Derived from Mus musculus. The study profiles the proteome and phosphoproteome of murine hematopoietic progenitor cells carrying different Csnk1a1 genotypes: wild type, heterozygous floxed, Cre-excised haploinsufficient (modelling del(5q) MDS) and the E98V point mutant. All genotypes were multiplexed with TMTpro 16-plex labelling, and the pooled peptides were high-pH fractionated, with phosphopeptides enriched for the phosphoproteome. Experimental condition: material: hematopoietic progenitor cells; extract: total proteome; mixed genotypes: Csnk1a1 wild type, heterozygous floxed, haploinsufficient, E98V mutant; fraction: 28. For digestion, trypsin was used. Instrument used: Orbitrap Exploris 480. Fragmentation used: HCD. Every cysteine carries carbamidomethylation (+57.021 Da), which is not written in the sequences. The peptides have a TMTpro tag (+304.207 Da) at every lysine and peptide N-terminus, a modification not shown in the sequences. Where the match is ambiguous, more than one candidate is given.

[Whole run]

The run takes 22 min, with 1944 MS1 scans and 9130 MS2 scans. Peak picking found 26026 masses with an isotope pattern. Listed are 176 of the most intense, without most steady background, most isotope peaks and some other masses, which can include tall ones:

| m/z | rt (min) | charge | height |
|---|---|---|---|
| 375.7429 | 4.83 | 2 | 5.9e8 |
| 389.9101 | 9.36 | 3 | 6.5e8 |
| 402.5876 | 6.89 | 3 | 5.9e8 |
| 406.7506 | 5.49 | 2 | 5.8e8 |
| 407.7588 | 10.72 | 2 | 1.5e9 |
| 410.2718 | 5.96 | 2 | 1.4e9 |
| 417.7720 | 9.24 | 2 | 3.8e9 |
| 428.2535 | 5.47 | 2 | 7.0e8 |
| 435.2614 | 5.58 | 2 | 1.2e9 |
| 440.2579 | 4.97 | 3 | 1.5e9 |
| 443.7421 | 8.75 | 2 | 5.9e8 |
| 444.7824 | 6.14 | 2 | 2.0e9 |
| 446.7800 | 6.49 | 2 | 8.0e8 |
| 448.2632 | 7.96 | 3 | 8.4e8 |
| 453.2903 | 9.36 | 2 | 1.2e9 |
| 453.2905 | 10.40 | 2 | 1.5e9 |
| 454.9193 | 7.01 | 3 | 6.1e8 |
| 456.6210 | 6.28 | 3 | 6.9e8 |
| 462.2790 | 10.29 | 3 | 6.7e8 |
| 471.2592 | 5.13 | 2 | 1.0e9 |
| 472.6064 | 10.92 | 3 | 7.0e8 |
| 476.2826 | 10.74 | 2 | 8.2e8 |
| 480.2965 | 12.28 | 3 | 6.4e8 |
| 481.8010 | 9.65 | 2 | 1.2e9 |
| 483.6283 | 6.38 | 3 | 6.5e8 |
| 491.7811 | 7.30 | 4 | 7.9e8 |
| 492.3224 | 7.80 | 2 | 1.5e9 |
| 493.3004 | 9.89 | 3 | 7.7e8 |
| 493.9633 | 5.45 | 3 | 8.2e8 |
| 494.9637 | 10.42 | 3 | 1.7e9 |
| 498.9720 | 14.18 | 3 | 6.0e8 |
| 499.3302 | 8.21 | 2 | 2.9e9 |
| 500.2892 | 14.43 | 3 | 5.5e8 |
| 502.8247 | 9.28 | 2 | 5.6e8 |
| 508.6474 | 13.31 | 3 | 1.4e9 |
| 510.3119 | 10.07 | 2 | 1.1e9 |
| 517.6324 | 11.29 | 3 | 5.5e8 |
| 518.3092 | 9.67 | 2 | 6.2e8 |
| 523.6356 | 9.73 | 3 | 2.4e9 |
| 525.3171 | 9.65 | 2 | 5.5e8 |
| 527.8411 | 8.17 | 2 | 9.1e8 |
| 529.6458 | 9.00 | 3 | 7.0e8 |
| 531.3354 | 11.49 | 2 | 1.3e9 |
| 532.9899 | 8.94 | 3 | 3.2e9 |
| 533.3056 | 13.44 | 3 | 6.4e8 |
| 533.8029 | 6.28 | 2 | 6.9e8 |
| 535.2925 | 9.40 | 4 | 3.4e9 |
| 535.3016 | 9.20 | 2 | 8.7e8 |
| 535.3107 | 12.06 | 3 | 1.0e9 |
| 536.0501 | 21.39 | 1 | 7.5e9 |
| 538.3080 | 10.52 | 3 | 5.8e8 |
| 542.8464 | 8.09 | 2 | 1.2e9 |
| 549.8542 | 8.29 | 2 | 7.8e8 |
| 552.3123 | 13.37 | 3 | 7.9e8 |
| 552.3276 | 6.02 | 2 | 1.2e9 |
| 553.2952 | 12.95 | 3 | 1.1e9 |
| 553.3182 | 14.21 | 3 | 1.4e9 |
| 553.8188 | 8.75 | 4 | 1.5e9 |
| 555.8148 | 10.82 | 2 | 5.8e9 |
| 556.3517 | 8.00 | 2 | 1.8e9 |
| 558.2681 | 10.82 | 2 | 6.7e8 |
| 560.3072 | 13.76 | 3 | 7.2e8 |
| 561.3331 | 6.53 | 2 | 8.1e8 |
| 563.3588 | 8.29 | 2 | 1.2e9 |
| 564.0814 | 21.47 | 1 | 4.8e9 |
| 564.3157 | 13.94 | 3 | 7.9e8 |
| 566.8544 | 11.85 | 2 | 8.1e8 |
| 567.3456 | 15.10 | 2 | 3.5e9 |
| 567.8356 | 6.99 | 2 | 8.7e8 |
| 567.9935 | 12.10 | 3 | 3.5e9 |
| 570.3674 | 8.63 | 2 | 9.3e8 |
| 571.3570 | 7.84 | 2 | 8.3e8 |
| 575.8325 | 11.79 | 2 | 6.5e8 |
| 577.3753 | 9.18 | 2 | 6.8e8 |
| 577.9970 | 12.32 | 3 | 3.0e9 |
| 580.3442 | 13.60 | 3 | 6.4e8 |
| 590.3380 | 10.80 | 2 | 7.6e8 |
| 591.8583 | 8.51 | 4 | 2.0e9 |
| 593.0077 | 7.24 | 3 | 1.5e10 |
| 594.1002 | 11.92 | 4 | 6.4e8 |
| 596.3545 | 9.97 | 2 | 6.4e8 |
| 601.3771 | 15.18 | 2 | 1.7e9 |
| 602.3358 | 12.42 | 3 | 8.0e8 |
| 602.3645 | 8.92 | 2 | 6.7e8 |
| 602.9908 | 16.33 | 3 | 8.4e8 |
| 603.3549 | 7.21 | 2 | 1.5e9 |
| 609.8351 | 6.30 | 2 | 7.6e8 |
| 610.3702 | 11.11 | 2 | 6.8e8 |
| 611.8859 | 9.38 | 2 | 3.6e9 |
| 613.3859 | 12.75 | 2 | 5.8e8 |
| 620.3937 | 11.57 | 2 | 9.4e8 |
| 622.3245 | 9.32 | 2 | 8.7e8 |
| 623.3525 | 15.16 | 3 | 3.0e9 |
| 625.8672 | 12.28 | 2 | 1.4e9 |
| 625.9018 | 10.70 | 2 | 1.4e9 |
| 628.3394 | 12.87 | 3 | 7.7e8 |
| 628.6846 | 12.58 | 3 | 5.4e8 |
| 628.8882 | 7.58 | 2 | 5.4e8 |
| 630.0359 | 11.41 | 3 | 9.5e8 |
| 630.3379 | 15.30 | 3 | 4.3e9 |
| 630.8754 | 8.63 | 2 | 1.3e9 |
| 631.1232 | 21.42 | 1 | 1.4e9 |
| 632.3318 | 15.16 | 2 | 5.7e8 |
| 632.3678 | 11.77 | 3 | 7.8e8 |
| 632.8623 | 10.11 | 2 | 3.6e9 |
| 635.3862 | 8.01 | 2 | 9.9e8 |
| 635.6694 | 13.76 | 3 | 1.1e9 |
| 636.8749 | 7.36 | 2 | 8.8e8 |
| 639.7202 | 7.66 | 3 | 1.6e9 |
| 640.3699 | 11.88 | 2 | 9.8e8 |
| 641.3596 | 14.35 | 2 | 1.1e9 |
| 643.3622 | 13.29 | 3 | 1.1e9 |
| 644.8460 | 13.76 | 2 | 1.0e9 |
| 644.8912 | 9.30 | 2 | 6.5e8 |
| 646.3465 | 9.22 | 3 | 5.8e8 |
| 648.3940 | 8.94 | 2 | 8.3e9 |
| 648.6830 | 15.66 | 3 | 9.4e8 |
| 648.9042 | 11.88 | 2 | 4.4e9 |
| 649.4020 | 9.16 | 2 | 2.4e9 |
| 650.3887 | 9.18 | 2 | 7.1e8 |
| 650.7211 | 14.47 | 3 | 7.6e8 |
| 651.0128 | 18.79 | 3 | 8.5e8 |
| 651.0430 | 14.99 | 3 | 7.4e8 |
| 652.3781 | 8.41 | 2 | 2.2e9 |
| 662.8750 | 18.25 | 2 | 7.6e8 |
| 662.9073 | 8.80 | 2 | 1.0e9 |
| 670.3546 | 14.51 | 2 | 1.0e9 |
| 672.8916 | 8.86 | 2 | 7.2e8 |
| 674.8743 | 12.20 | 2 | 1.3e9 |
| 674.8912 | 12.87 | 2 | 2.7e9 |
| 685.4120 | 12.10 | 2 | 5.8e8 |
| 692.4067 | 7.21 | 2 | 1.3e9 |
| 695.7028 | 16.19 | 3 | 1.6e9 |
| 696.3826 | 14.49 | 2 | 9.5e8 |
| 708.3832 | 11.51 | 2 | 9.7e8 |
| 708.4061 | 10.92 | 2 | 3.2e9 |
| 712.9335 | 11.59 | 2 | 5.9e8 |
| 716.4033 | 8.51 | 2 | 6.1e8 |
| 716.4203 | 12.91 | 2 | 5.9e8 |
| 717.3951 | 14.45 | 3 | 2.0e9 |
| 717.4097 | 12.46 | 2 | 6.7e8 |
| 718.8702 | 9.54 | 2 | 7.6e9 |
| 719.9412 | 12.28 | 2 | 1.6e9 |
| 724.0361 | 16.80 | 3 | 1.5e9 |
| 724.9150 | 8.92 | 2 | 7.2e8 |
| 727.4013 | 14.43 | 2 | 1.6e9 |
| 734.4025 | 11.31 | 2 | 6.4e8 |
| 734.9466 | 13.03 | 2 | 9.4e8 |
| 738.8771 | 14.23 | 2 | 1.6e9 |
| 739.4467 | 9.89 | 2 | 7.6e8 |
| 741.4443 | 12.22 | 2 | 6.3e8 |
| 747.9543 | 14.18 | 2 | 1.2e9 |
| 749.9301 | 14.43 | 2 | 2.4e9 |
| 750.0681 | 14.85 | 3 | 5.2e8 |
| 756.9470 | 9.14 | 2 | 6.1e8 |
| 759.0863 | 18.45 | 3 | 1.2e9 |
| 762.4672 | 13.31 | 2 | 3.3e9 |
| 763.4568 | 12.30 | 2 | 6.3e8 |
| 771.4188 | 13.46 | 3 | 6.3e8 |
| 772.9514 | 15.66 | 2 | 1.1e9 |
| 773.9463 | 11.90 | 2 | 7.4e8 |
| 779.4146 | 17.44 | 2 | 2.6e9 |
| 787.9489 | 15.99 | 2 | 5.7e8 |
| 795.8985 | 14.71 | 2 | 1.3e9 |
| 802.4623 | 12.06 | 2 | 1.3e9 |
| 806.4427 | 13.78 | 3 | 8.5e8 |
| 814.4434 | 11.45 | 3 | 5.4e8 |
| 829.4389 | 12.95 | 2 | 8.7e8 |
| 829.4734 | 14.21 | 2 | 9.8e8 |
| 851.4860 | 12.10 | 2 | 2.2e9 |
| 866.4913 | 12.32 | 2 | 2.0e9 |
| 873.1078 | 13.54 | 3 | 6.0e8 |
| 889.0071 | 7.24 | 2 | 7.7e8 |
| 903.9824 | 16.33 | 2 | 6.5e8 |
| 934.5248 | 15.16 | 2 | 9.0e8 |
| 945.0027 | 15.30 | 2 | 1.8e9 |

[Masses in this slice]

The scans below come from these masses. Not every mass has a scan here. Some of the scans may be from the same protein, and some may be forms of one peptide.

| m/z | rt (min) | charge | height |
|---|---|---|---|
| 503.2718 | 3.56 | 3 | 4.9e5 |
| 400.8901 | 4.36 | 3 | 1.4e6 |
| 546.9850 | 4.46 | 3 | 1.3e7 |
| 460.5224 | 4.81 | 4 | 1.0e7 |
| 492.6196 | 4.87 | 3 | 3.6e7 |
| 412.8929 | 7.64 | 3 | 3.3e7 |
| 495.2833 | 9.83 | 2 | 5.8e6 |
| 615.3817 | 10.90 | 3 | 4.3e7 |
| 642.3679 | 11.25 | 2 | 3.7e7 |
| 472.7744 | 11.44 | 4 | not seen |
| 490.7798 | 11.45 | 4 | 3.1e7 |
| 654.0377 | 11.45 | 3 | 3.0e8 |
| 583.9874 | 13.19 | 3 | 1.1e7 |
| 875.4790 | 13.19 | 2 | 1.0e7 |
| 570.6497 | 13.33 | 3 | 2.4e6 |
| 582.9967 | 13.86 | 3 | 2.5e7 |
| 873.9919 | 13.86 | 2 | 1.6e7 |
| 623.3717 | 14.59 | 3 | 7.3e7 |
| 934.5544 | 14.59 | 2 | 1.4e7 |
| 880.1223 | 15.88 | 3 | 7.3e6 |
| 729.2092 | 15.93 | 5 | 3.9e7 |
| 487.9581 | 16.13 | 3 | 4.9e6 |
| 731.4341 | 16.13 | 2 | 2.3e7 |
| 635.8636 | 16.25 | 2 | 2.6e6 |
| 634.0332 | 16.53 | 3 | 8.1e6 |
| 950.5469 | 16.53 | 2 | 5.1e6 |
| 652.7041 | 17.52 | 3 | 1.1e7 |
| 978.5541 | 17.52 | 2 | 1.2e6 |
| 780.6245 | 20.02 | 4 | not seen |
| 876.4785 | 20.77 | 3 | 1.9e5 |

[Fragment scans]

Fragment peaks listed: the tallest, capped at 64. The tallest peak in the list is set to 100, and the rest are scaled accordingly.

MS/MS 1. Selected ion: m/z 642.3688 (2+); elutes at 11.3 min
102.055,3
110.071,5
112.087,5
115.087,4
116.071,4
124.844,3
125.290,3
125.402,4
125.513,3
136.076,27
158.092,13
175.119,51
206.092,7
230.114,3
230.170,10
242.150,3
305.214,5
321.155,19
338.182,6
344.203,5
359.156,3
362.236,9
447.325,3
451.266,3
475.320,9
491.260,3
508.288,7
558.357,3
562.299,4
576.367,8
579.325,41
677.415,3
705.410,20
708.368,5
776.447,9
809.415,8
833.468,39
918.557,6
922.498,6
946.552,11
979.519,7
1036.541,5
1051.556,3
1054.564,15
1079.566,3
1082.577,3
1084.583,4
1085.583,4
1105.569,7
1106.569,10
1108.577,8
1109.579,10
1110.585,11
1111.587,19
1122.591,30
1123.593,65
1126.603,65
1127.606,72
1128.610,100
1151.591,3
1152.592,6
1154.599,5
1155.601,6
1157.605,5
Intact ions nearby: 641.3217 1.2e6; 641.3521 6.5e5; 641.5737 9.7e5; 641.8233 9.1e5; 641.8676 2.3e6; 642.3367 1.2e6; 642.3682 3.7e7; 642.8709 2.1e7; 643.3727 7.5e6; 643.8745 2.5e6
Top hit: GLTEAGLYR [firm, 99%]
From: Rac GTPase-activating protein 1 (Racgap1, Q9WVM1)
Peak identities: 102.055 (Imm-E) | 112.087 (Imm-R-NH3) | 136.076 (Imm-Y) | 158.092 (y1-NH3) | 175.119 (y1) | 242.150 (internal AGL) | 305.214 (tag ion) | 321.155 (y2-NH3) | 338.182 (y2) | 359.156 (internal TEAG) | 362.236 (b1) | 447.325 (a2) | 451.266 (y3) | 475.320 (b2) | 491.260 (y4-NH3) | 508.288 (y4) | 558.357 (b3-H2O) | 562.299 (y5-NH3) | 576.367 (b3) | 579.325 (y5) | 677.415 (a4) | 705.410 (b4) | 708.368 (y6) | 776.447 (b5) | 809.415 (y7) | 833.468 (b6) | 918.557 (a7) | 922.498 (y8) | 946.552 (b7)

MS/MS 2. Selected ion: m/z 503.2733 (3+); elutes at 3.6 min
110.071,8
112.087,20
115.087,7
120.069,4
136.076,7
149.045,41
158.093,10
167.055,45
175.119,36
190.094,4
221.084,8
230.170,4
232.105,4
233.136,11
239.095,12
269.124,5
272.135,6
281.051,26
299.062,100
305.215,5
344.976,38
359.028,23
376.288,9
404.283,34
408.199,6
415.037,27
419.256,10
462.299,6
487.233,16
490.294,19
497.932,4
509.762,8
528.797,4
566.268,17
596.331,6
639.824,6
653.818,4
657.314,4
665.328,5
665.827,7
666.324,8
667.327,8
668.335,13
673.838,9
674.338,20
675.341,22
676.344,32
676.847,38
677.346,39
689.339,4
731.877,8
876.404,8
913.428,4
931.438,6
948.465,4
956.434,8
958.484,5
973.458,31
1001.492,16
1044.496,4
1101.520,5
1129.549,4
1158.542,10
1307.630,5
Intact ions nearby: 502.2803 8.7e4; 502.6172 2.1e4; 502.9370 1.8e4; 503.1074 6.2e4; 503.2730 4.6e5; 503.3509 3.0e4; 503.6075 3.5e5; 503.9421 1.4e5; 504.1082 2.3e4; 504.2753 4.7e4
Top hit: GGAPGNR(me2)GGYNR [speculative, 30%]
From: Heterogeneous nuclear ribonucleoprotein U (Hnrnpu, Q8VEK3), if the peptide is right
Peak identities: 112.087 (Imm-R-NH3) | 136.076 (Imm-Y) | 158.093 (y1-NH3) | 175.119 (y1) | 272.135 (y2-NH3) | 305.215 (tag ion) | 419.256 (b2) | 462.299 (a3) | 490.294 (b3) | 509.762 (y9++) | 528.797 (b9++) | 566.268 (y5) | 1001.492 (y9-NH3) | 1129.549 (y11-NH3)

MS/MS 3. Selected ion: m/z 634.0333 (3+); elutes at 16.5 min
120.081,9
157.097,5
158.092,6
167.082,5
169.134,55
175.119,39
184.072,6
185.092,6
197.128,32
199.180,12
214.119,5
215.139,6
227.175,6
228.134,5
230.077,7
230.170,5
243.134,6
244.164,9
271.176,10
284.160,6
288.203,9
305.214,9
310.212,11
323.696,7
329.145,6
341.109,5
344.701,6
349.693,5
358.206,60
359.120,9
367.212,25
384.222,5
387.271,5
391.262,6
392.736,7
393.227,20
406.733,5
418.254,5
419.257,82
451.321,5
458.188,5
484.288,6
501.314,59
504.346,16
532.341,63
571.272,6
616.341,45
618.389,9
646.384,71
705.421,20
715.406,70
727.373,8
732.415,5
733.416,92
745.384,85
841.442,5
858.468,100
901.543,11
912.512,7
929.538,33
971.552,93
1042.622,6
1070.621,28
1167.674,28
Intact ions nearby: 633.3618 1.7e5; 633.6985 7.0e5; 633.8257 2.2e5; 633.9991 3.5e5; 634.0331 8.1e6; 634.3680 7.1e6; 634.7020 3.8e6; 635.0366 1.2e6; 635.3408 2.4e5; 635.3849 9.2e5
Top hit: NLNSPVLLEDNVLR [firm, 99%]
From: Phosphatidylinositol glycan anchor biosynthesis, class G (Pigg, D3Z3Y1)
Peak identities: 157.097 (internal SP-CO) | 158.092 (y1-NH3) | 167.082 (internal SP-H2O) | 169.134 (internal PV-CO) | 175.119 (y1) | 185.092 (internal SP) | 197.128 (internal PV) | 199.180 (internal LL-CO) | 214.119 (internal NV) | 215.139 (internal LE-CO) | 227.175 (internal LL) | 228.134 (internal LN) | 230.077 (internal DN) | 243.134 (internal LE) | 271.176 (y2-NH3) | 284.160 (internal SPV) | 288.203 (y2) | 305.214 (tag ion) | 310.212 (internal PVL) | 329.145 (internal DNV) | 341.109 (internal EDN-H2O) | 359.120 (internal EDN) | 387.271 (y3) | 391.262 (a1) | 419.257 (b1) | 458.188 (internal EDNV) | 484.288 (y4-NH3) | 501.314 (y4) | 504.346 (a2) | 532.341 (b2) | 616.341 (y5) | 618.389 (a3) | 646.384 (b3) | 705.421 (a4) | 715.406 (b4-H2O) | 727.373 (y6-H2O) | 732.415 (y13-H2O++) | 733.416 (b4) | 745.384 (y6) | 841.442 (y7-NH3) | 858.468 (y7) | 901.543 (a6) | 912.512 (b6-NH3) | 929.538 (b6) | 971.552 (y8) | 1042.622 (b7) | 1070.621 (y9) | 1167.674 (y10)

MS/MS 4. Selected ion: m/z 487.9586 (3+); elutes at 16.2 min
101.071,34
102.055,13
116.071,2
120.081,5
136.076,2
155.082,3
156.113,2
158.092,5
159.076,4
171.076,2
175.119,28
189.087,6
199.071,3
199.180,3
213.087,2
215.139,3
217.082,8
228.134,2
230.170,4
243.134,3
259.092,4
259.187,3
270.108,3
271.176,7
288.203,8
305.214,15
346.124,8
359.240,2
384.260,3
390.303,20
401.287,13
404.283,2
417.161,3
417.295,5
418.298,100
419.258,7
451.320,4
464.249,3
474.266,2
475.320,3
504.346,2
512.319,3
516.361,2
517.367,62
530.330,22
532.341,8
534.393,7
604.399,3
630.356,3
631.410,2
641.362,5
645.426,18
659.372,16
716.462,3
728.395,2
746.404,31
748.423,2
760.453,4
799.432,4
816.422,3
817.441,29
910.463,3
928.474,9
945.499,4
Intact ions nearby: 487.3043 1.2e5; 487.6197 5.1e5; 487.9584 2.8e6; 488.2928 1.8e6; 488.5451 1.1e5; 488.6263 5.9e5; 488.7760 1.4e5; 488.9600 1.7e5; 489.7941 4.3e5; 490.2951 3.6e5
Top hit: LVQASEELLR [firm, 99%]
From: Nucleoside diphosphate kinase 3 (Nme3, Q9WV85)
Peak identities: 101.071 (Imm-Q) | 102.055 (Imm-E) | 158.092 (y1-NH3) | 159.076 (internal AS) | 175.119 (y1) | 189.087 (internal SE-CO) | 199.071 (internal SE-H2O) | 215.139 (internal EL-CO) | 217.082 (internal SE) | 228.134 (internal VQ) | 243.134 (internal EL) | 259.092 (internal EE) | 271.176 (y2-NH3) | 288.203 (y2) | 305.214 (tag ion) | 346.124 (internal SEE) | 384.260 (y3-NH3) | 390.303 (a1) | 401.287 (y3) | 417.161 (internal ASEE) | 418.298 (b1) | 464.249 (y8-H2O++) | 512.319 (y4-H2O) | 517.367 (b2) | 530.330 (y4) | 641.362 (y5-H2O) | 645.426 (b3) | 659.372 (y5) | 716.462 (b4) | 728.395 (y6-H2O) | 746.404 (y6) | 799.432 (y7-H2O) | 817.441 (y7) | 928.474 (y8-NH3) | 945.499 (y8)

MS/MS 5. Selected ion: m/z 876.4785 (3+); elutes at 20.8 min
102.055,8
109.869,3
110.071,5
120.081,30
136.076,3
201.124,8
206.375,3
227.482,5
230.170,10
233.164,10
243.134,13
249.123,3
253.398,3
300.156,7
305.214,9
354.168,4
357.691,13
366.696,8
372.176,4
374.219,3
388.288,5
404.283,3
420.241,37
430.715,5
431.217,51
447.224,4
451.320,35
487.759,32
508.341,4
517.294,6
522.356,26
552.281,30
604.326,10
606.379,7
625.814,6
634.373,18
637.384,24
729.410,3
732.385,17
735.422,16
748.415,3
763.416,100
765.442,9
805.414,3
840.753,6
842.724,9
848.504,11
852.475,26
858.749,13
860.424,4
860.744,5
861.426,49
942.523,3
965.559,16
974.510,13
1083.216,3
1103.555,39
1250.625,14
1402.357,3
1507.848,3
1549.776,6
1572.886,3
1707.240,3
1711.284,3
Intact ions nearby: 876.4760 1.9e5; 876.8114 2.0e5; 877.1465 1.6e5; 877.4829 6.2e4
Top hit: DPSQELEFIADILSQDAK [good, 90%]
From: Protein farnesyltransferase/geranylgeranyltransferase type-1 subunit alpha (Fnta, Q61239)
Peak identities: 102.055 (Imm-E) | 120.081 (Imm-F) | 201.124 (internal LS) | 243.134 (internal EL) | 300.156 (internal IAD) | 305.214 (tag ion) | 354.168 (internal ELE-H2O) | 372.176 (internal ELE) | 374.219 (y4-H2O++) | 420.241 (b1) | 447.224 (internal FIAD) | 451.320 (y1) | 517.294 (b2) | 522.356 (y2) | 604.326 (b3) | 637.384 (y3) | 732.385 (b4) | 748.415 (y4-NH3) | 765.442 (y4) | 852.475 (y5) | 861.426 (b5) | 965.559 (y6) | 974.510 (b6) | 1103.555 (b7) | 1250.625 (b8) | 1549.776 (b11)

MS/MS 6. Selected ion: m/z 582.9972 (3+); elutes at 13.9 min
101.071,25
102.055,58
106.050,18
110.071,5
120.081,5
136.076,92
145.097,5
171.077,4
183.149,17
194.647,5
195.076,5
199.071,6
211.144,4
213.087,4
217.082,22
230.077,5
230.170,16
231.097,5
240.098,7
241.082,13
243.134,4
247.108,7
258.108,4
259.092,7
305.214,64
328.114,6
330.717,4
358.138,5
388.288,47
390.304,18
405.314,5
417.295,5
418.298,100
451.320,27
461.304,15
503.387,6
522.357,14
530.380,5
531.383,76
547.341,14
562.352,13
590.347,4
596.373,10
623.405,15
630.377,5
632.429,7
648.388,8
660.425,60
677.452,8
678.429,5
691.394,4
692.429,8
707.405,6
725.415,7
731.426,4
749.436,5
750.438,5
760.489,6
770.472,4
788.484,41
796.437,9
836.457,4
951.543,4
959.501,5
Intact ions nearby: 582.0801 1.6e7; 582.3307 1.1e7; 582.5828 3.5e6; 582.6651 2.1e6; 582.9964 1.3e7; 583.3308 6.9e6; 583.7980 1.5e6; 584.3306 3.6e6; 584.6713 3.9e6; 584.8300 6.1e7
Top hit: LLEQYKEES [firm, 99%]
From: Heterogeneous nuclear ribonucleoprotein U (Hnrnpu, Q8VEK3)
Peak identities: 101.071 (Imm-Q) | 102.055 (Imm-E) | 106.050 (y1) | 136.076 (Imm-Y) | 217.082 (y2-H2O) | 231.097 (internal EE-CO) | 240.098 (internal EQ-H2O) | 241.082 (internal EE-H2O) | 243.134 (internal LE) | 258.108 (internal EQ) | 259.092 (internal EE) | 305.214 (tag ion) | 390.304 (a1) | 418.298 (b1) | 503.387 (a2) | 531.383 (b2) | 562.352 (internal KE) | 596.373 (internal YK) | 632.429 (a3) | 660.425 (b3) | 691.394 (internal KEE) | 692.429 (b6++) | 707.405 (internal YKE-H2O) | 725.415 (internal YKE) | 760.489 (a4) | 770.472 (b4-H2O) | 788.484 (b4) | 796.437 (y4) | 951.543 (b5) | 959.501 (y5)

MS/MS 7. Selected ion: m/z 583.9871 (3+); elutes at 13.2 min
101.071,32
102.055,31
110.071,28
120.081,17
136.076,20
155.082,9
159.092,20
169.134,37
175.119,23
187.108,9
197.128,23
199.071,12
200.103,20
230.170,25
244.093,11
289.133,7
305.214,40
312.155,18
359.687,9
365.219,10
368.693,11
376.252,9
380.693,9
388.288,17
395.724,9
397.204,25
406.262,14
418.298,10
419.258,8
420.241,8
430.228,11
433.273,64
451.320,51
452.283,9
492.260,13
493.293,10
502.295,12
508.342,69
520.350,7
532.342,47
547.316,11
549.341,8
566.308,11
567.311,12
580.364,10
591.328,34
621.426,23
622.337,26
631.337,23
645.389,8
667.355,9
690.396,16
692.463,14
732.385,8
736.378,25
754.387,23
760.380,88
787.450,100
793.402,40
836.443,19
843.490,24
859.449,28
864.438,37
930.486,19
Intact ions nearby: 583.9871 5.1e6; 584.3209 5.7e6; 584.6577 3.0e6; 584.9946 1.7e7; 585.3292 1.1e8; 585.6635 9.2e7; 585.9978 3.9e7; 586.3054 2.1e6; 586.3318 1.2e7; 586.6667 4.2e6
Top hit: TSENGAVPVVSVMR [firm, 99%]
From: Exosome complex component CSL4 (Exosc1, Q9DAA6)
Peak identities: 102.055 (Imm-E) | 175.119 (y1) | 289.133 (y2-NH3) | 305.214 (tag ion) | 406.262 (b1) | 492.260 (y4) | 493.293 (b2) | 591.328 (y5) | 622.337 (b3) | 690.396 (y6) | 736.378 (b4) | 787.450 (y7) | 793.402 (b5) | 836.443 (a6) | 864.438 (b6)

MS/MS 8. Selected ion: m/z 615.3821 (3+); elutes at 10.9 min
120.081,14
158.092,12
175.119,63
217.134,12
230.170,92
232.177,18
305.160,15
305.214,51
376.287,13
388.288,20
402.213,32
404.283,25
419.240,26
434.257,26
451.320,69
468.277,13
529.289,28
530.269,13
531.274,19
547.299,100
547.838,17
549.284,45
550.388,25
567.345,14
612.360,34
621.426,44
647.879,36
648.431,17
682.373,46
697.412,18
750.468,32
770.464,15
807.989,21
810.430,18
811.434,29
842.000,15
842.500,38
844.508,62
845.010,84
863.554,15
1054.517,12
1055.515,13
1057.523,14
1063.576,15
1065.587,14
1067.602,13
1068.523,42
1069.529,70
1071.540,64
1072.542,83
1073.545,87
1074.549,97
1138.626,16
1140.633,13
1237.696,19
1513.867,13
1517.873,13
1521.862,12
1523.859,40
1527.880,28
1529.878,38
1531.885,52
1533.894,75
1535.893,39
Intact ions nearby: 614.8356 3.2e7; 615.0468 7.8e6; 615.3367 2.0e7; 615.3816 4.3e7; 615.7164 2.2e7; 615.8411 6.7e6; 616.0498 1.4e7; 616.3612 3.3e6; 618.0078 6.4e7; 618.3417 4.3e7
Top hit: EDKLEAVK [firm, 99%]
From: DNA polymerase delta subunit 3 (Pold3, Q9EQ28)
Peak identities: 305.214 (tag ion) | 434.257 (b1) | 451.320 (y1) | 531.274 (b2-H2O) | 547.838 (b4++) | 549.284 (b2) | 550.388 (y2) | 612.360 (b5++) | 621.426 (y3) | 647.879 (b6++) | 648.431 (y6++) | 697.412 (b7++) | 750.468 (y4) | 863.554 (y5)

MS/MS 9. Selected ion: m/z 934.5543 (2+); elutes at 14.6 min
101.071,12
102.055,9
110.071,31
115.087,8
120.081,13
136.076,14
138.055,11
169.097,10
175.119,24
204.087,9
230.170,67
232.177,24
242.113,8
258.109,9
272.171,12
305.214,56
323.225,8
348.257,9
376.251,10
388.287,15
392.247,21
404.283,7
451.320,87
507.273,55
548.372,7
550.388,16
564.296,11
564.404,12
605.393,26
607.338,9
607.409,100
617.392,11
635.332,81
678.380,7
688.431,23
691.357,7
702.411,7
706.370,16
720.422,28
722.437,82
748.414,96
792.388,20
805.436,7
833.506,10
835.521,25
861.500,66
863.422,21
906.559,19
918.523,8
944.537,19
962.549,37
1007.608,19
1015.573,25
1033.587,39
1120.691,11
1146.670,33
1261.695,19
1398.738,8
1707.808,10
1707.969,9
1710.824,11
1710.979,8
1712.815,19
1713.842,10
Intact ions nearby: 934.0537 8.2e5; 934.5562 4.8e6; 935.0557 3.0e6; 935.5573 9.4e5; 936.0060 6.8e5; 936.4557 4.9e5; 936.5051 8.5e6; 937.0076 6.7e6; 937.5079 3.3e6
Top hit: SDQIITAIN(deam)GVK [firm, 99%]
From: Polyribonucleotide nucleotidyltransferase 1, mitochondrial (Pnpt1, Q8K1R3)
Peak identities: 101.071 (Imm-Q) | 305.214 (tag ion) | 392.247 (b1) | 451.320 (y1) | 507.273 (b2) | 550.388 (y2) | 607.338 (a3) | 607.409 (y3) | 617.392 (y9++) | 635.332 (b3) | 720.422 (a4) | 722.437 (y4) | 748.414 (b4) | 833.506 (a5) | 835.521 (y5) | 861.500 (b5) | 906.559 (y6) | 944.537 (b6-H2O) | 962.549 (b6) | 1007.608 (y7) | 1015.573 (b7-H2O) | 1033.587 (b7) | 1120.691 (y8) | 1146.670 (b8) | 1261.695 (b9)

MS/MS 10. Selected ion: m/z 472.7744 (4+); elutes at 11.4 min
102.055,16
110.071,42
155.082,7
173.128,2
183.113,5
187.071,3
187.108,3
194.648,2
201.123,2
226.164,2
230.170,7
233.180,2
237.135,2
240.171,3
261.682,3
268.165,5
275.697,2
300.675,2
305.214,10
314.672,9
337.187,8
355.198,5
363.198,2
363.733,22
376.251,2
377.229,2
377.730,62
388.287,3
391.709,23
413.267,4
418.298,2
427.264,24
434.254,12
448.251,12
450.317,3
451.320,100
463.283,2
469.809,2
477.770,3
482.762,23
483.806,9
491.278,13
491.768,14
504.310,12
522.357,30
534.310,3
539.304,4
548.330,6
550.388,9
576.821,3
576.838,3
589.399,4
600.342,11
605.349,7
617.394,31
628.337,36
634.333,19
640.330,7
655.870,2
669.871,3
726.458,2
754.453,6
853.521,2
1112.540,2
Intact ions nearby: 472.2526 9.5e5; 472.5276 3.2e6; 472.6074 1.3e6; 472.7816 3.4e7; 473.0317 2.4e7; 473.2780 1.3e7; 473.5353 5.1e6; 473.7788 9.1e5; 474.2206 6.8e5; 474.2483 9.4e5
Top hit: GEHPGLSIGDVAK [firm, 99%]
From: High mobility group protein B1 (Hmgb1, P63158)
Peak identities: 102.055 (Imm-E) | 110.071 (Imm-H) | 155.082 (internal PG) | 173.128 (internal LS-CO) | 183.113 (internal LS-H2O) | 201.123 (internal LS) | 226.164 (y1++) | 261.682 (y2++) | 268.165 (internal PGL) | 305.214 (tag ion) | 314.672 (b3++) | 355.198 (internal PGLS) | 363.198 (b4++) | 391.709 (b5++) | 448.251 (b6++) | 451.320 (y1) | 463.283 (a2) | 482.762 (b7-H2O++) | 491.278 (b2) | 491.768 (b7++) | 522.357 (y2) | 539.304 (b8-H2O++) | 576.821 (b9++) | 600.342 (a3) | 628.337 (b3) | 634.333 (b10++)

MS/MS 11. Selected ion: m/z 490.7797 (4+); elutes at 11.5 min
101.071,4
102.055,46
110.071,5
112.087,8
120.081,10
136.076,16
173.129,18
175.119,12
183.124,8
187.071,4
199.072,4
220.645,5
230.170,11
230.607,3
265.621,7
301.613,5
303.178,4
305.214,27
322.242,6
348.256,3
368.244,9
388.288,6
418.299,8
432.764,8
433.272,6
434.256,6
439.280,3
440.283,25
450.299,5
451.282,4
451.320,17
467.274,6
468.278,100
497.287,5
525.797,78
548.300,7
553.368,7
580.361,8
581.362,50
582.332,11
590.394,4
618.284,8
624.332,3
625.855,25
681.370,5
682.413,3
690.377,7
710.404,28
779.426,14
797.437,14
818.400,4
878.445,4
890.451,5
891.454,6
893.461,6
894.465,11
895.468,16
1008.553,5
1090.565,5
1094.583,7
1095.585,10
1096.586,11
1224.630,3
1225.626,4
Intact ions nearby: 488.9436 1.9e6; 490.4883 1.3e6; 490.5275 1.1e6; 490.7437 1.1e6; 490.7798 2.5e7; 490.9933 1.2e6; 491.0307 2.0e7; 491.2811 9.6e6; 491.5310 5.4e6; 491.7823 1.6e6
Top hit: YLESLGEEQRK [firm, 99%]
From: Nucleobindin-1 (Nucb1, Q02819)
Peak identities: 101.071 (Imm-Q) | 102.055 (Imm-E) | 112.087 (Imm-R-NH3) | 136.076 (Imm-Y) | 187.071 (internal GE) | 305.214 (tag ion) | 368.244 (y3++) | 432.764 (y4++) | 440.283 (a1) | 451.320 (y1) | 468.278 (b1) | 497.287 (y5++) | 525.797 (y6++) | 553.368 (a2) | 581.362 (b2) | 590.394 (y2-NH3) | 625.855 (y8++) | 681.370 (y9-H2O++) | 682.413 (a3) | 690.377 (y9++) | 710.404 (b3) | 779.426 (b4-H2O) | 797.437 (b4) | 1096.586 (b7) | 1225.626 (b8)

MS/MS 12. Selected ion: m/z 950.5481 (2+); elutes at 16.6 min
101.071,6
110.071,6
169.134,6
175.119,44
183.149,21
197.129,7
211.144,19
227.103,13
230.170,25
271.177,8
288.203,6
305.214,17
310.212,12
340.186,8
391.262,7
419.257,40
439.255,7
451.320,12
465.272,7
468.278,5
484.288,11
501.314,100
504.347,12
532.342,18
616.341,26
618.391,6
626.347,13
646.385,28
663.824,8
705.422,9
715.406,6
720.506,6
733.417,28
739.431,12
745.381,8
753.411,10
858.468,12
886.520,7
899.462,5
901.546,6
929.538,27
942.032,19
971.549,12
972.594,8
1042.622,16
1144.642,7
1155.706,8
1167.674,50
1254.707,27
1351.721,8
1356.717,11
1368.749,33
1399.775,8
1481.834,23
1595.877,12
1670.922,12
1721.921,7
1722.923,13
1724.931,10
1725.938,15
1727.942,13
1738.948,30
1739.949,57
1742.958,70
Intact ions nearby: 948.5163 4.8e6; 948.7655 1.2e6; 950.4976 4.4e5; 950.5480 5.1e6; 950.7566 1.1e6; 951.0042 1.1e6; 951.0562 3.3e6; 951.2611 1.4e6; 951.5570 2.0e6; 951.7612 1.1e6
Same neutral mass as scan 3, at another charge and at about the same time. Shared peaks include that scan's y1, y2, y4, y5, y6, y7, y8 and y10.
Top hit: NLNSPVLLEDNVLR [firm, 99%]
From: Phosphatidylinositol glycan anchor biosynthesis, class G (Pigg, D3Z3Y1)
Peak identities: 169.134 (internal PV-CO) | 175.119 (y1) | 197.129 (internal PV) | 271.177 (y2-NH3) | 288.203 (y2) | 305.214 (tag ion) | 310.212 (internal PVL) | 391.262 (a1) | 419.257 (b1) | 484.288 (y4-NH3) | 501.314 (y4) | 504.347 (a2) | 532.342 (b2) | 616.341 (y5) | 618.391 (a3) | 646.385 (b3) | 705.422 (a4) | 715.406 (b4-H2O) | 733.417 (b4) | 745.381 (y6) | 858.468 (y7) | 901.546 (a6) | 929.538 (b6) | 942.032 (precursor-NH3++) | 971.549 (y8) | 1042.622 (b7) | 1155.706 (b8) | 1167.674 (y10) | 1254.707 (y11) | 1351.721 (y12-NH3) | 1368.749 (y12) | 1399.775 (b10) | 1481.834 (y13)

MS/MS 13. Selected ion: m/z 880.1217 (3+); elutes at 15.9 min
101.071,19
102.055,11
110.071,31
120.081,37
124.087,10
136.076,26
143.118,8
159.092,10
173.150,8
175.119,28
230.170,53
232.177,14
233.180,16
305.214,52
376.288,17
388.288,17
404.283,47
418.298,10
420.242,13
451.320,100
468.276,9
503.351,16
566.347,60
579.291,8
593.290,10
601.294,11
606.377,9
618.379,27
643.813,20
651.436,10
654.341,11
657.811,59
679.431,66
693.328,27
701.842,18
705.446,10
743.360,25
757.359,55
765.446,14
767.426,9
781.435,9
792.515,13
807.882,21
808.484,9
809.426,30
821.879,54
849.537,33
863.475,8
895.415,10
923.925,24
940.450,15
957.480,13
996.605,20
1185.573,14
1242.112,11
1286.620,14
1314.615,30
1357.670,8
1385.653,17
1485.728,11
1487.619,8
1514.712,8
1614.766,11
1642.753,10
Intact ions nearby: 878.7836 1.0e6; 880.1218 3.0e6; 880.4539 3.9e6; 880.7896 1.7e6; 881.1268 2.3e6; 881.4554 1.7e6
Top hit: DRYMSPMEAQEFGILDK [firm, 99%]
From: ATP-dependent Clp protease proteolytic subunit, mitochondrial (Clpp, O88696)
Peak identities: 101.071 (Imm-Q) | 102.055 (Imm-E) | 120.081 (Imm-F) | 136.076 (Imm-Y) | 305.214 (tag ion) | 420.242 (b1) | 451.320 (y1) | 566.347 (y2) | 593.290 (b7++) | 657.811 (b8++) | 679.431 (y3) | 693.328 (b9++) | 757.359 (b10++) | 792.515 (y4) | 821.879 (b11++) | 849.537 (y5) | 895.415 (b12++) | 923.925 (b13++) | 940.450 (b5-NH3) | 957.480 (b5) | 996.605 (y6) | 1185.573 (b7) | 1286.620 (a8) | 1314.615 (b8) | 1385.653 (b9) | 1614.766 (a11) | 1642.753 (b11)

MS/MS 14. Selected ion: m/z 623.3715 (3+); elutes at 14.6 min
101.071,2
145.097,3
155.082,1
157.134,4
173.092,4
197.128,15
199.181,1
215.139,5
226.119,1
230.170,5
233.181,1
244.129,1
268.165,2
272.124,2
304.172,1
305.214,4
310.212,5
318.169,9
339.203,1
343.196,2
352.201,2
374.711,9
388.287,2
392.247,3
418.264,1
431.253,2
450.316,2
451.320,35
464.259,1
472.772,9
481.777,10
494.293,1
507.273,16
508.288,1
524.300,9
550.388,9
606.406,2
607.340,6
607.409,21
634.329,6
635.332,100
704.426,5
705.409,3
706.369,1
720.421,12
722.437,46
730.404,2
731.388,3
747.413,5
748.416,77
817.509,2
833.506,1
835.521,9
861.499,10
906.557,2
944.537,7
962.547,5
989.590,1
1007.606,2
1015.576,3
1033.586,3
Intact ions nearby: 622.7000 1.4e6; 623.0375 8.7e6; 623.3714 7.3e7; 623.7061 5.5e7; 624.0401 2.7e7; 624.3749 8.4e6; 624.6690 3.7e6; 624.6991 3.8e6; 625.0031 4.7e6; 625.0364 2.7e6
Same neutral mass as scan 9, at another charge and at about the same time. The peaks in common include that scan's b7, y1, y2, y3, y4, y5, y6 and y7.
Top hit: SDQIITAIN(deam)GVK [firm, 99%]
From: Polyribonucleotide nucleotidyltransferase 1, mitochondrial (Pnpt1, Q8K1R3)
Peak identities: 101.071 (Imm-Q) | 145.097 (internal TA-CO) | 155.082 (internal TA-H2O) | 173.092 (internal TA) | 197.128 (internal IT-H2O) | 215.139 (internal IT) | 272.124 (internal N(deam)GV) | 305.214 (tag ion) | 392.247 (b1) | 418.264 (y5++) | 451.320 (y1) | 507.273 (b2) | 550.388 (y2) | 607.340 (a3) | 607.409 (y3) | 635.332 (b3) | 704.426 (y4-H2O) | 705.409 (y4-NH3) | 720.421 (a4) | 722.437 (y4) | 730.404 (b4-H2O) | 731.388 (b4-NH3) | 748.416 (b4) | 833.506 (a5) | 835.521 (y5) | 861.499 (b5) | 906.557 (y6) | 944.537 (b6-H2O) | 962.547 (b6) | 989.590 (y7-H2O) | 1007.606 (y7) | 1015.576 (b7-H2O) | 1033.586 (b7)

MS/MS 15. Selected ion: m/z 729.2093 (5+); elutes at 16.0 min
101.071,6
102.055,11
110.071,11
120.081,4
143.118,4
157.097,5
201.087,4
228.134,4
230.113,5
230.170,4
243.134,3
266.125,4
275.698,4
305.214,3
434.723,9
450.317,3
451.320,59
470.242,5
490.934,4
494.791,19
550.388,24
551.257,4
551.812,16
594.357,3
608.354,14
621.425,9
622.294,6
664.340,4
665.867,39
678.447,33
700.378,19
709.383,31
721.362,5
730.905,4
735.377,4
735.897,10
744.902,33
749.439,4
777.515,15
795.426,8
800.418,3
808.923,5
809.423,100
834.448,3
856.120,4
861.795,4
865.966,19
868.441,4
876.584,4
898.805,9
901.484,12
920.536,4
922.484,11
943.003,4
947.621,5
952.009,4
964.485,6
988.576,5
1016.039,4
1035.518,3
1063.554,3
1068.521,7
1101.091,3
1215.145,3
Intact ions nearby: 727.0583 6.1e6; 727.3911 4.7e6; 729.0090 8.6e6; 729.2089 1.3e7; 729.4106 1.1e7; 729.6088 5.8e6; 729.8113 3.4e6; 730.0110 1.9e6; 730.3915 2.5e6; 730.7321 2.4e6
Top hit: RLEVADGGLDSAELATQLGVEHQAVVGAVK with an M+1 precursor [firm, 99%]
From: Phenylalanine--tRNA ligase alpha subunit (Farsa, Q8C0C7)
Peak identities: 101.071 (Imm-Q) | 102.055 (Imm-E) | 110.071 (Imm-H) | 157.097 (internal GV) | 201.087 (internal AE) | 228.134 (internal GGL) | 230.113 (internal TQ) | 243.134 (internal LE) | 266.125 (internal HQ) | 275.698 (y2++) | 305.214 (tag ion) | 451.320 (y1) | 494.791 (b6++) | 550.388 (y2) | 551.812 (b8++) | 608.354 (b9++) | 621.425 (y3) | 665.867 (b10++) | 678.447 (y4) | 700.378 (b11-H2O++) | 709.383 (b11++) | 735.897 (b12-H2O++) | 744.902 (b12++) | 749.439 (y12++) | 777.515 (y5) | 800.418 (b13-H2O++) | 809.423 (b13++) | 856.120 (b22+++) | 865.966 (b14++) | 876.584 (y6) | 898.805 (b23+++) | 901.484 (b15++) | 920.536 (y15++) | 922.484 (b24+++) | 943.003 (b16-H2O++) | 947.621 (y7) | 952.009 (b16++) | 988.576 (b6) | 1016.039 (b17++) | 1101.091 (b19++) | 1215.145 (b21++)

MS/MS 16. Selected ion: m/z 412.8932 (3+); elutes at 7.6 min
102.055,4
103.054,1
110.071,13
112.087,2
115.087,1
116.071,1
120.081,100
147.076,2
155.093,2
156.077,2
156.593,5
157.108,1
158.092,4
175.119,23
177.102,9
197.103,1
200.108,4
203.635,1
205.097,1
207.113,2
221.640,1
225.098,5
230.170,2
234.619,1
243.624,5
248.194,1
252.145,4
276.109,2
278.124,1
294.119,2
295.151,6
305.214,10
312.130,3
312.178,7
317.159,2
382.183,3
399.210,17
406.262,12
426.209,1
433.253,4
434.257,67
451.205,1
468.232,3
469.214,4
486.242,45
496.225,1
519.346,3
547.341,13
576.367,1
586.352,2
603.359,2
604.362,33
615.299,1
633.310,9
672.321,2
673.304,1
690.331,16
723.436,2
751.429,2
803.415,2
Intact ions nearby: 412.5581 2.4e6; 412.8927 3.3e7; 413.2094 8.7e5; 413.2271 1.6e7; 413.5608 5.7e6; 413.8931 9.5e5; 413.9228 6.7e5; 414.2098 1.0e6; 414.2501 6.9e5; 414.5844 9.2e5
Top hit: ELGFSSHR [firm, 99%]
From: RNA cytidine acetyltransferase (Nat10, Q8K224)
Peak identities: 102.055 (Imm-E) | 110.071 (Imm-H) | 112.087 (Imm-R-NH3) | 120.081 (Imm-F) | 156.593 (y2++) | 157.108 (y1-H2O) | 158.092 (y1-NH3) | 175.119 (y1) | 177.102 (internal GF-CO) | 197.103 (internal SH-CO) | 200.108 (y3++) | 205.097 (internal GF) | 225.098 (internal SH) | 234.619 (y4-H2O++) | 243.624 (y4++) | 294.119 (internal SSH-H2O) | 295.151 (y2-NH3) | 305.214 (tag ion) | 312.130 (internal SSH) | 312.178 (y2) | 317.159 (y5++) | 382.183 (y3-NH3) | 399.210 (y3) | 406.262 (a1) | 434.257 (b1) | 468.232 (y4-H2O) | 469.214 (y4-NH3) | 486.242 (y4) | 519.346 (a2) | 547.341 (b2) | 576.367 (a3) | 586.352 (b3-H2O) | 604.362 (b3) | 615.299 (y5-H2O) | 633.310 (y5) | 672.321 (y6-H2O) | 673.304 (y6-NH3) | 690.331 (y6) | 723.436 (a4) | 751.429 (b4) | 803.415 (y7)

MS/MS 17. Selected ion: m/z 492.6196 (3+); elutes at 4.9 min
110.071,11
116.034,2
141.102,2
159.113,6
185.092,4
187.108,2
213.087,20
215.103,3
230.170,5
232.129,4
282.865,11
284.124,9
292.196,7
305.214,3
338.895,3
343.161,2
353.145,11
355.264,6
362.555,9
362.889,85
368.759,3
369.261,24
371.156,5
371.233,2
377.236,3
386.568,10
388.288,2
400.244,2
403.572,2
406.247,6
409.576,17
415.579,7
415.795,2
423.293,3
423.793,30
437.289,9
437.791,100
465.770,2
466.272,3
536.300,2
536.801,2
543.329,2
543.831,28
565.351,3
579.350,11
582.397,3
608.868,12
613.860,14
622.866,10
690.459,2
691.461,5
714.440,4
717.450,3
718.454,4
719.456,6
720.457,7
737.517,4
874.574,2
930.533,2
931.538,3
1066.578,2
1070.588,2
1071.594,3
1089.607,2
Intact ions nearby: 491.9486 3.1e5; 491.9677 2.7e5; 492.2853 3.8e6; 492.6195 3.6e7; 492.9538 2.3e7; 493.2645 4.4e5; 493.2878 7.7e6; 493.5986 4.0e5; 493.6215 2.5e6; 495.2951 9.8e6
Top hit: KHPDASVN [good, 95%]
From: High mobility group protein B1 (Hmgb1, P63158)
Peak identities: 110.071 (Imm-H) | 116.034 (y1-NH3) | 215.103 (y2-NH3) | 232.129 (y2) | 284.124 (internal PDA) | 305.214 (tag ion) | 369.261 (b1++) | 371.156 (internal PDAS) | 437.791 (b2++) | 543.831 (b4++) | 579.350 (b5++) | 613.860 (b6-H2O++) | 622.866 (b6++) | 737.517 (b1) | 874.574 (b2)

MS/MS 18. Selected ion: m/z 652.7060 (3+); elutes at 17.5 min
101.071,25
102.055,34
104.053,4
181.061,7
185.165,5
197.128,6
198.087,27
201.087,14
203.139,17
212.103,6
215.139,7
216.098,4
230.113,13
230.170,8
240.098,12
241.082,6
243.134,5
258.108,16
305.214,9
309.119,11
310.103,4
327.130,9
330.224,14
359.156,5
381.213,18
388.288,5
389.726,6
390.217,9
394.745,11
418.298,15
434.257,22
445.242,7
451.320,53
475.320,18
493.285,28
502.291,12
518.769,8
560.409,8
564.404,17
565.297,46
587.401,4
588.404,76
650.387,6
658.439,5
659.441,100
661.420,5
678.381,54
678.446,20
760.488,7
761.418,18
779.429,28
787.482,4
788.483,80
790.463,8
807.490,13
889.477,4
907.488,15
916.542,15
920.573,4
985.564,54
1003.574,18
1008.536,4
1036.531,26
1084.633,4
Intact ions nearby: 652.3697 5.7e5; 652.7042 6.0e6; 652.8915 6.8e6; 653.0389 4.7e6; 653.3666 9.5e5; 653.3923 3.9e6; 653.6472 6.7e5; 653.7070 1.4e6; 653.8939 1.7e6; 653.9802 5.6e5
Top hit: EMLTQELENLK [firm, 99%]
From: Pericentrin (Pcnt, P48725)
Peak identities: 101.071 (Imm-Q) | 102.055 (Imm-E) | 104.053 (Imm-M) | 305.214 (tag ion) | 359.156 (internal TQE) | 434.257 (b1) | 451.320 (y1) | 564.404 (y2) | 565.297 (b2) | 650.387 (a3) | 661.420 (y3-NH3) | 678.381 (b3) | 678.446 (y3) | 761.418 (b4-H2O) | 779.429 (b4) | 790.463 (y4-NH3) | 807.490 (y4) | 889.477 (b5-H2O) | 907.488 (b5) | 920.573 (y5) | 1008.536 (a6) | 1036.531 (b6)

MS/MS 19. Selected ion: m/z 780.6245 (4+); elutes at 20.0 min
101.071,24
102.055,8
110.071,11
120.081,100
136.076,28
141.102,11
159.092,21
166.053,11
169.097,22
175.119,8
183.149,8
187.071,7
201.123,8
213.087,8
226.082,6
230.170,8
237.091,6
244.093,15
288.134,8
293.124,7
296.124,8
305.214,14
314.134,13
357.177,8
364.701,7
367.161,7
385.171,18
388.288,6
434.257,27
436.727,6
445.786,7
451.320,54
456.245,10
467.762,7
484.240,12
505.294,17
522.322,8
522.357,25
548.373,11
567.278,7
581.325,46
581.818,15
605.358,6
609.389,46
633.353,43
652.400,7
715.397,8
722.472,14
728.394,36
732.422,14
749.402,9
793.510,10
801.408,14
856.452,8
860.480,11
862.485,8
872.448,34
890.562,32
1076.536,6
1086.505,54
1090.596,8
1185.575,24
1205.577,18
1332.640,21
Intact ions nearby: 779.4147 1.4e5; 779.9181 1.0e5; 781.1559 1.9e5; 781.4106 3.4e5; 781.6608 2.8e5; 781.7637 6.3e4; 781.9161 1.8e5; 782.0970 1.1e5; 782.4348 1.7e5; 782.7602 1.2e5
Top hit: unknown

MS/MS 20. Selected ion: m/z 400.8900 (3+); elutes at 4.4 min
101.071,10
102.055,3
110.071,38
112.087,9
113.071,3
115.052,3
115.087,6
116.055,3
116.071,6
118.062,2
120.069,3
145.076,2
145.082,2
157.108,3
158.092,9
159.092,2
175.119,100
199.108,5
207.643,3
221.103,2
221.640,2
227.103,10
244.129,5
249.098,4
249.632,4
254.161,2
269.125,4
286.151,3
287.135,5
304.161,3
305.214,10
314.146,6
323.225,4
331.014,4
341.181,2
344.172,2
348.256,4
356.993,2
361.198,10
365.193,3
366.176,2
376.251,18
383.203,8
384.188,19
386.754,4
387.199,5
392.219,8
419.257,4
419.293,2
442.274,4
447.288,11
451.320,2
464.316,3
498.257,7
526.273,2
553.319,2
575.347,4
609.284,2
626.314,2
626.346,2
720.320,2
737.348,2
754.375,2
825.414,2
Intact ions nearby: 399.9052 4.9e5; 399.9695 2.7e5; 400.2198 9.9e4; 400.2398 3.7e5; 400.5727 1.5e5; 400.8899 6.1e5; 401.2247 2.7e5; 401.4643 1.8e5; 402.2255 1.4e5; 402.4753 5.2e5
Top hit: AAQQHWR [firm, 99%]
From: Centrosomal protein of 164 kDa (Cep164, Q5DU05)
Peak identities: 101.071 (Imm-Q) | 110.071 (Imm-H) | 112.087 (Imm-R-NH3) | 157.108 (y1-H2O) | 158.092 (y1-NH3) | 159.092 (Imm-W) | 175.119 (y1) | 249.632 (y3++) | 305.214 (tag ion) | 344.172 (y2-NH3) | 348.256 (a1) | 361.198 (y2) | 376.251 (b1) | 419.293 (a2) | 447.288 (b2) | 498.257 (y3) | 575.347 (b3) | 609.284 (y4-NH3) | 626.314 (y4) | 737.348 (y5-NH3) | 754.375 (y5) | 825.414 (y6)

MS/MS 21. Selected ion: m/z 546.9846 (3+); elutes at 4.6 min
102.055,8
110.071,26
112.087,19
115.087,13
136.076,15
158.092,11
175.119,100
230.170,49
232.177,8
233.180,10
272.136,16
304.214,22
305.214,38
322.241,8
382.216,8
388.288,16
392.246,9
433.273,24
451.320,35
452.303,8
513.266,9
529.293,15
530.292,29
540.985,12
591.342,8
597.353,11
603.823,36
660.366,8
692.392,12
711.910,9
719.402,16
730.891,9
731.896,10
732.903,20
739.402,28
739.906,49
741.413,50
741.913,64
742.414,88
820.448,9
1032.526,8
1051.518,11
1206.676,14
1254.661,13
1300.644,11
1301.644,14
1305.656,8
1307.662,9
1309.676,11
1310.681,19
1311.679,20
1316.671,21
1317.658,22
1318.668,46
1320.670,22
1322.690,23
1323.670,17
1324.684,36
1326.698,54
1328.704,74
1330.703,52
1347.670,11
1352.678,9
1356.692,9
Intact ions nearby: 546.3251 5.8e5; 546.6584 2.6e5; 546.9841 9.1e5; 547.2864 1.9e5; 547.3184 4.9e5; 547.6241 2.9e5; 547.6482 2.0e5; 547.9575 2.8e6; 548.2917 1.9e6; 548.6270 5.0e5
Top hit: QTGTAGPDRK [good, 90%]
From: Thymocyte nuclear protein 1 (Thyn1, Q91YJ3)
Peak identities: 112.087 (Imm-R-NH3) | 304.214 (y2++) | 305.214 (tag ion) | 433.273 (b1) | 451.320 (y1) | 540.985 (precursor-H2O+++) | 591.342 (b3) | 692.392 (b4) | 820.448 (b6) | 1032.526 (b8) | 1206.676 (y9)

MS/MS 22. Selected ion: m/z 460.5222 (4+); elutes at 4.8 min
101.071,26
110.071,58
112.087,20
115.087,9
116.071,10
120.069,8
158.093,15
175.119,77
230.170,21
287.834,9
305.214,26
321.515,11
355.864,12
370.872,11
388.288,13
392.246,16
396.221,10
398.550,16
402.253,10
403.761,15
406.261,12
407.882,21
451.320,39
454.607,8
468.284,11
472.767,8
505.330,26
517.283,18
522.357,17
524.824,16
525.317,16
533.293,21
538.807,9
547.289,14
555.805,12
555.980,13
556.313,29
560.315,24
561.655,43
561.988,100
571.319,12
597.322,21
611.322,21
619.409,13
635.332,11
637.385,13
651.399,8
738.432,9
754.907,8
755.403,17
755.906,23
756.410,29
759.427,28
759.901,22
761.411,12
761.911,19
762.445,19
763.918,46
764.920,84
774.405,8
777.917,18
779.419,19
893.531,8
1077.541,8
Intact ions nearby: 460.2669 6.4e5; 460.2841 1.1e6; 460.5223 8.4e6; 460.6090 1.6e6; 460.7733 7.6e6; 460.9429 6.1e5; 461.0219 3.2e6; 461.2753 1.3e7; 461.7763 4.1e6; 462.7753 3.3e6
Top hit: SQDRLEAQKR [firm, 99%]
From: Nucleobindin-1 (Nucb1, Q02819)
Peak identities: 101.071 (Imm-Q) | 112.087 (Imm-R-NH3) | 158.093 (y1-NH3) | 175.119 (y1) | 305.214 (tag ion) | 392.246 (b1) | 396.221 (b4++) | 402.253 (y7+++) | 403.761 (y4++) | 468.284 (y5++) | 517.283 (b6++) | 524.824 (y6++) | 635.332 (b3) | 774.405 (b4-NH3)

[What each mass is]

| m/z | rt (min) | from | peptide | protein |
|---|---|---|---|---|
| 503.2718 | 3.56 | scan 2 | GGAPGNR(me2)GGYNR (only a guess) | Hnrnpu, if the peptide is right |
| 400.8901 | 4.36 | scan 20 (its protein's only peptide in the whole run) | AAQQHWR | Cep164 (rests on one peptide) |
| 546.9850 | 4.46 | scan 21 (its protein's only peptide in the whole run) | QTGTAGPDRK | Thyn1 (rests on one peptide) |
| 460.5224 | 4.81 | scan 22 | SQDRLEAQKR | Nucb1 |
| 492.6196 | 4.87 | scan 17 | KHPDASVN | Hmgb1 |
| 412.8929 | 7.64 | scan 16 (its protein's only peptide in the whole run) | ELGFSSHR | Nat10 (rests on one peptide) |
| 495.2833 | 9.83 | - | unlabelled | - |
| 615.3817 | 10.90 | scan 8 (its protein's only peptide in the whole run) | EDKLEAVK | Pold3 (rests on one peptide) |
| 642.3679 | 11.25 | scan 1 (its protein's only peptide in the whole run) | GLTEAGLYR | Racgap1 (rests on one peptide) |
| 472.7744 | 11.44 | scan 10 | GEHPGLSIGDVAK | Hmgb1 |
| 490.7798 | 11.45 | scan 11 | YLESLGEEQRK | Nucb1 |
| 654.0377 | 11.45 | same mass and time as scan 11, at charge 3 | YLESLGEEQRK | Nucb1 |
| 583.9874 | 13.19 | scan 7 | TSENGAVPVVSVMR | Exosc1 |
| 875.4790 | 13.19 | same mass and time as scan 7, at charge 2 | TSENGAVPVVSVMR | Exosc1 |
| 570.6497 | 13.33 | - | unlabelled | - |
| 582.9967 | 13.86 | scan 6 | LLEQYKEES | Hnrnpu |
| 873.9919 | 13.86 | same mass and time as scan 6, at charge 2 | LLEQYKEES | Hnrnpu |
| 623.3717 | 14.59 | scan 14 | SDQIITAIN(deam)GVK | Pnpt1 |
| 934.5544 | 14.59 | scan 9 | SDQIITAIN(deam)GVK | Pnpt1 |
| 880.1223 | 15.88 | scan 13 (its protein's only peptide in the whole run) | DRYMSPMEAQEFGILDK | Clpp (rests on one peptide) |
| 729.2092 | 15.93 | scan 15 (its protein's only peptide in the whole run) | RLEVADGGLDSAELATQLGVEHQAVVGAVK with an M+1 precursor | Farsa (rests on one peptide) |
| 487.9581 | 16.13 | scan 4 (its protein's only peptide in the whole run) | LVQASEELLR | Nme3 (rests on one peptide) |
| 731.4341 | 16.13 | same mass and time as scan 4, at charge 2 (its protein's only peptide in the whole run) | LVQASEELLR | Nme3 (rests on one peptide) |
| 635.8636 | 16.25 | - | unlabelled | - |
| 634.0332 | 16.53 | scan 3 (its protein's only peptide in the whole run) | NLNSPVLLEDNVLR | Pigg (rests on one peptide) |
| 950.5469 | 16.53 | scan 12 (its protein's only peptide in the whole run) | NLNSPVLLEDNVLR | Pigg (rests on one peptide) |
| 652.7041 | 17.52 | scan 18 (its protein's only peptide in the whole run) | EMLTQELENLK | Pcnt (rests on one peptide) |
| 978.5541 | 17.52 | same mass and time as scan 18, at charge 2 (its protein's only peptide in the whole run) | EMLTQELENLK | Pcnt (rests on one peptide) |
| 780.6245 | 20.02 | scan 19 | unlabelled | - |
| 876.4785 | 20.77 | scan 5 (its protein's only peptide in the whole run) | DPSQELEFIADILSQDAK | Fnta (rests on one peptide) |

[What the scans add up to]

- Scans 10 and 17: 2 peptides of High mobility group protein B1 (Hmgb1, P63158). These scans cover residues 30-37 and 115-127 of its 215 residues.
- Scans 11 and 22: 2 peptides of Nucleobindin-1 (Nucb1, Q02819). These scans cover residues 189-199 and 377-386 of its 459 residues.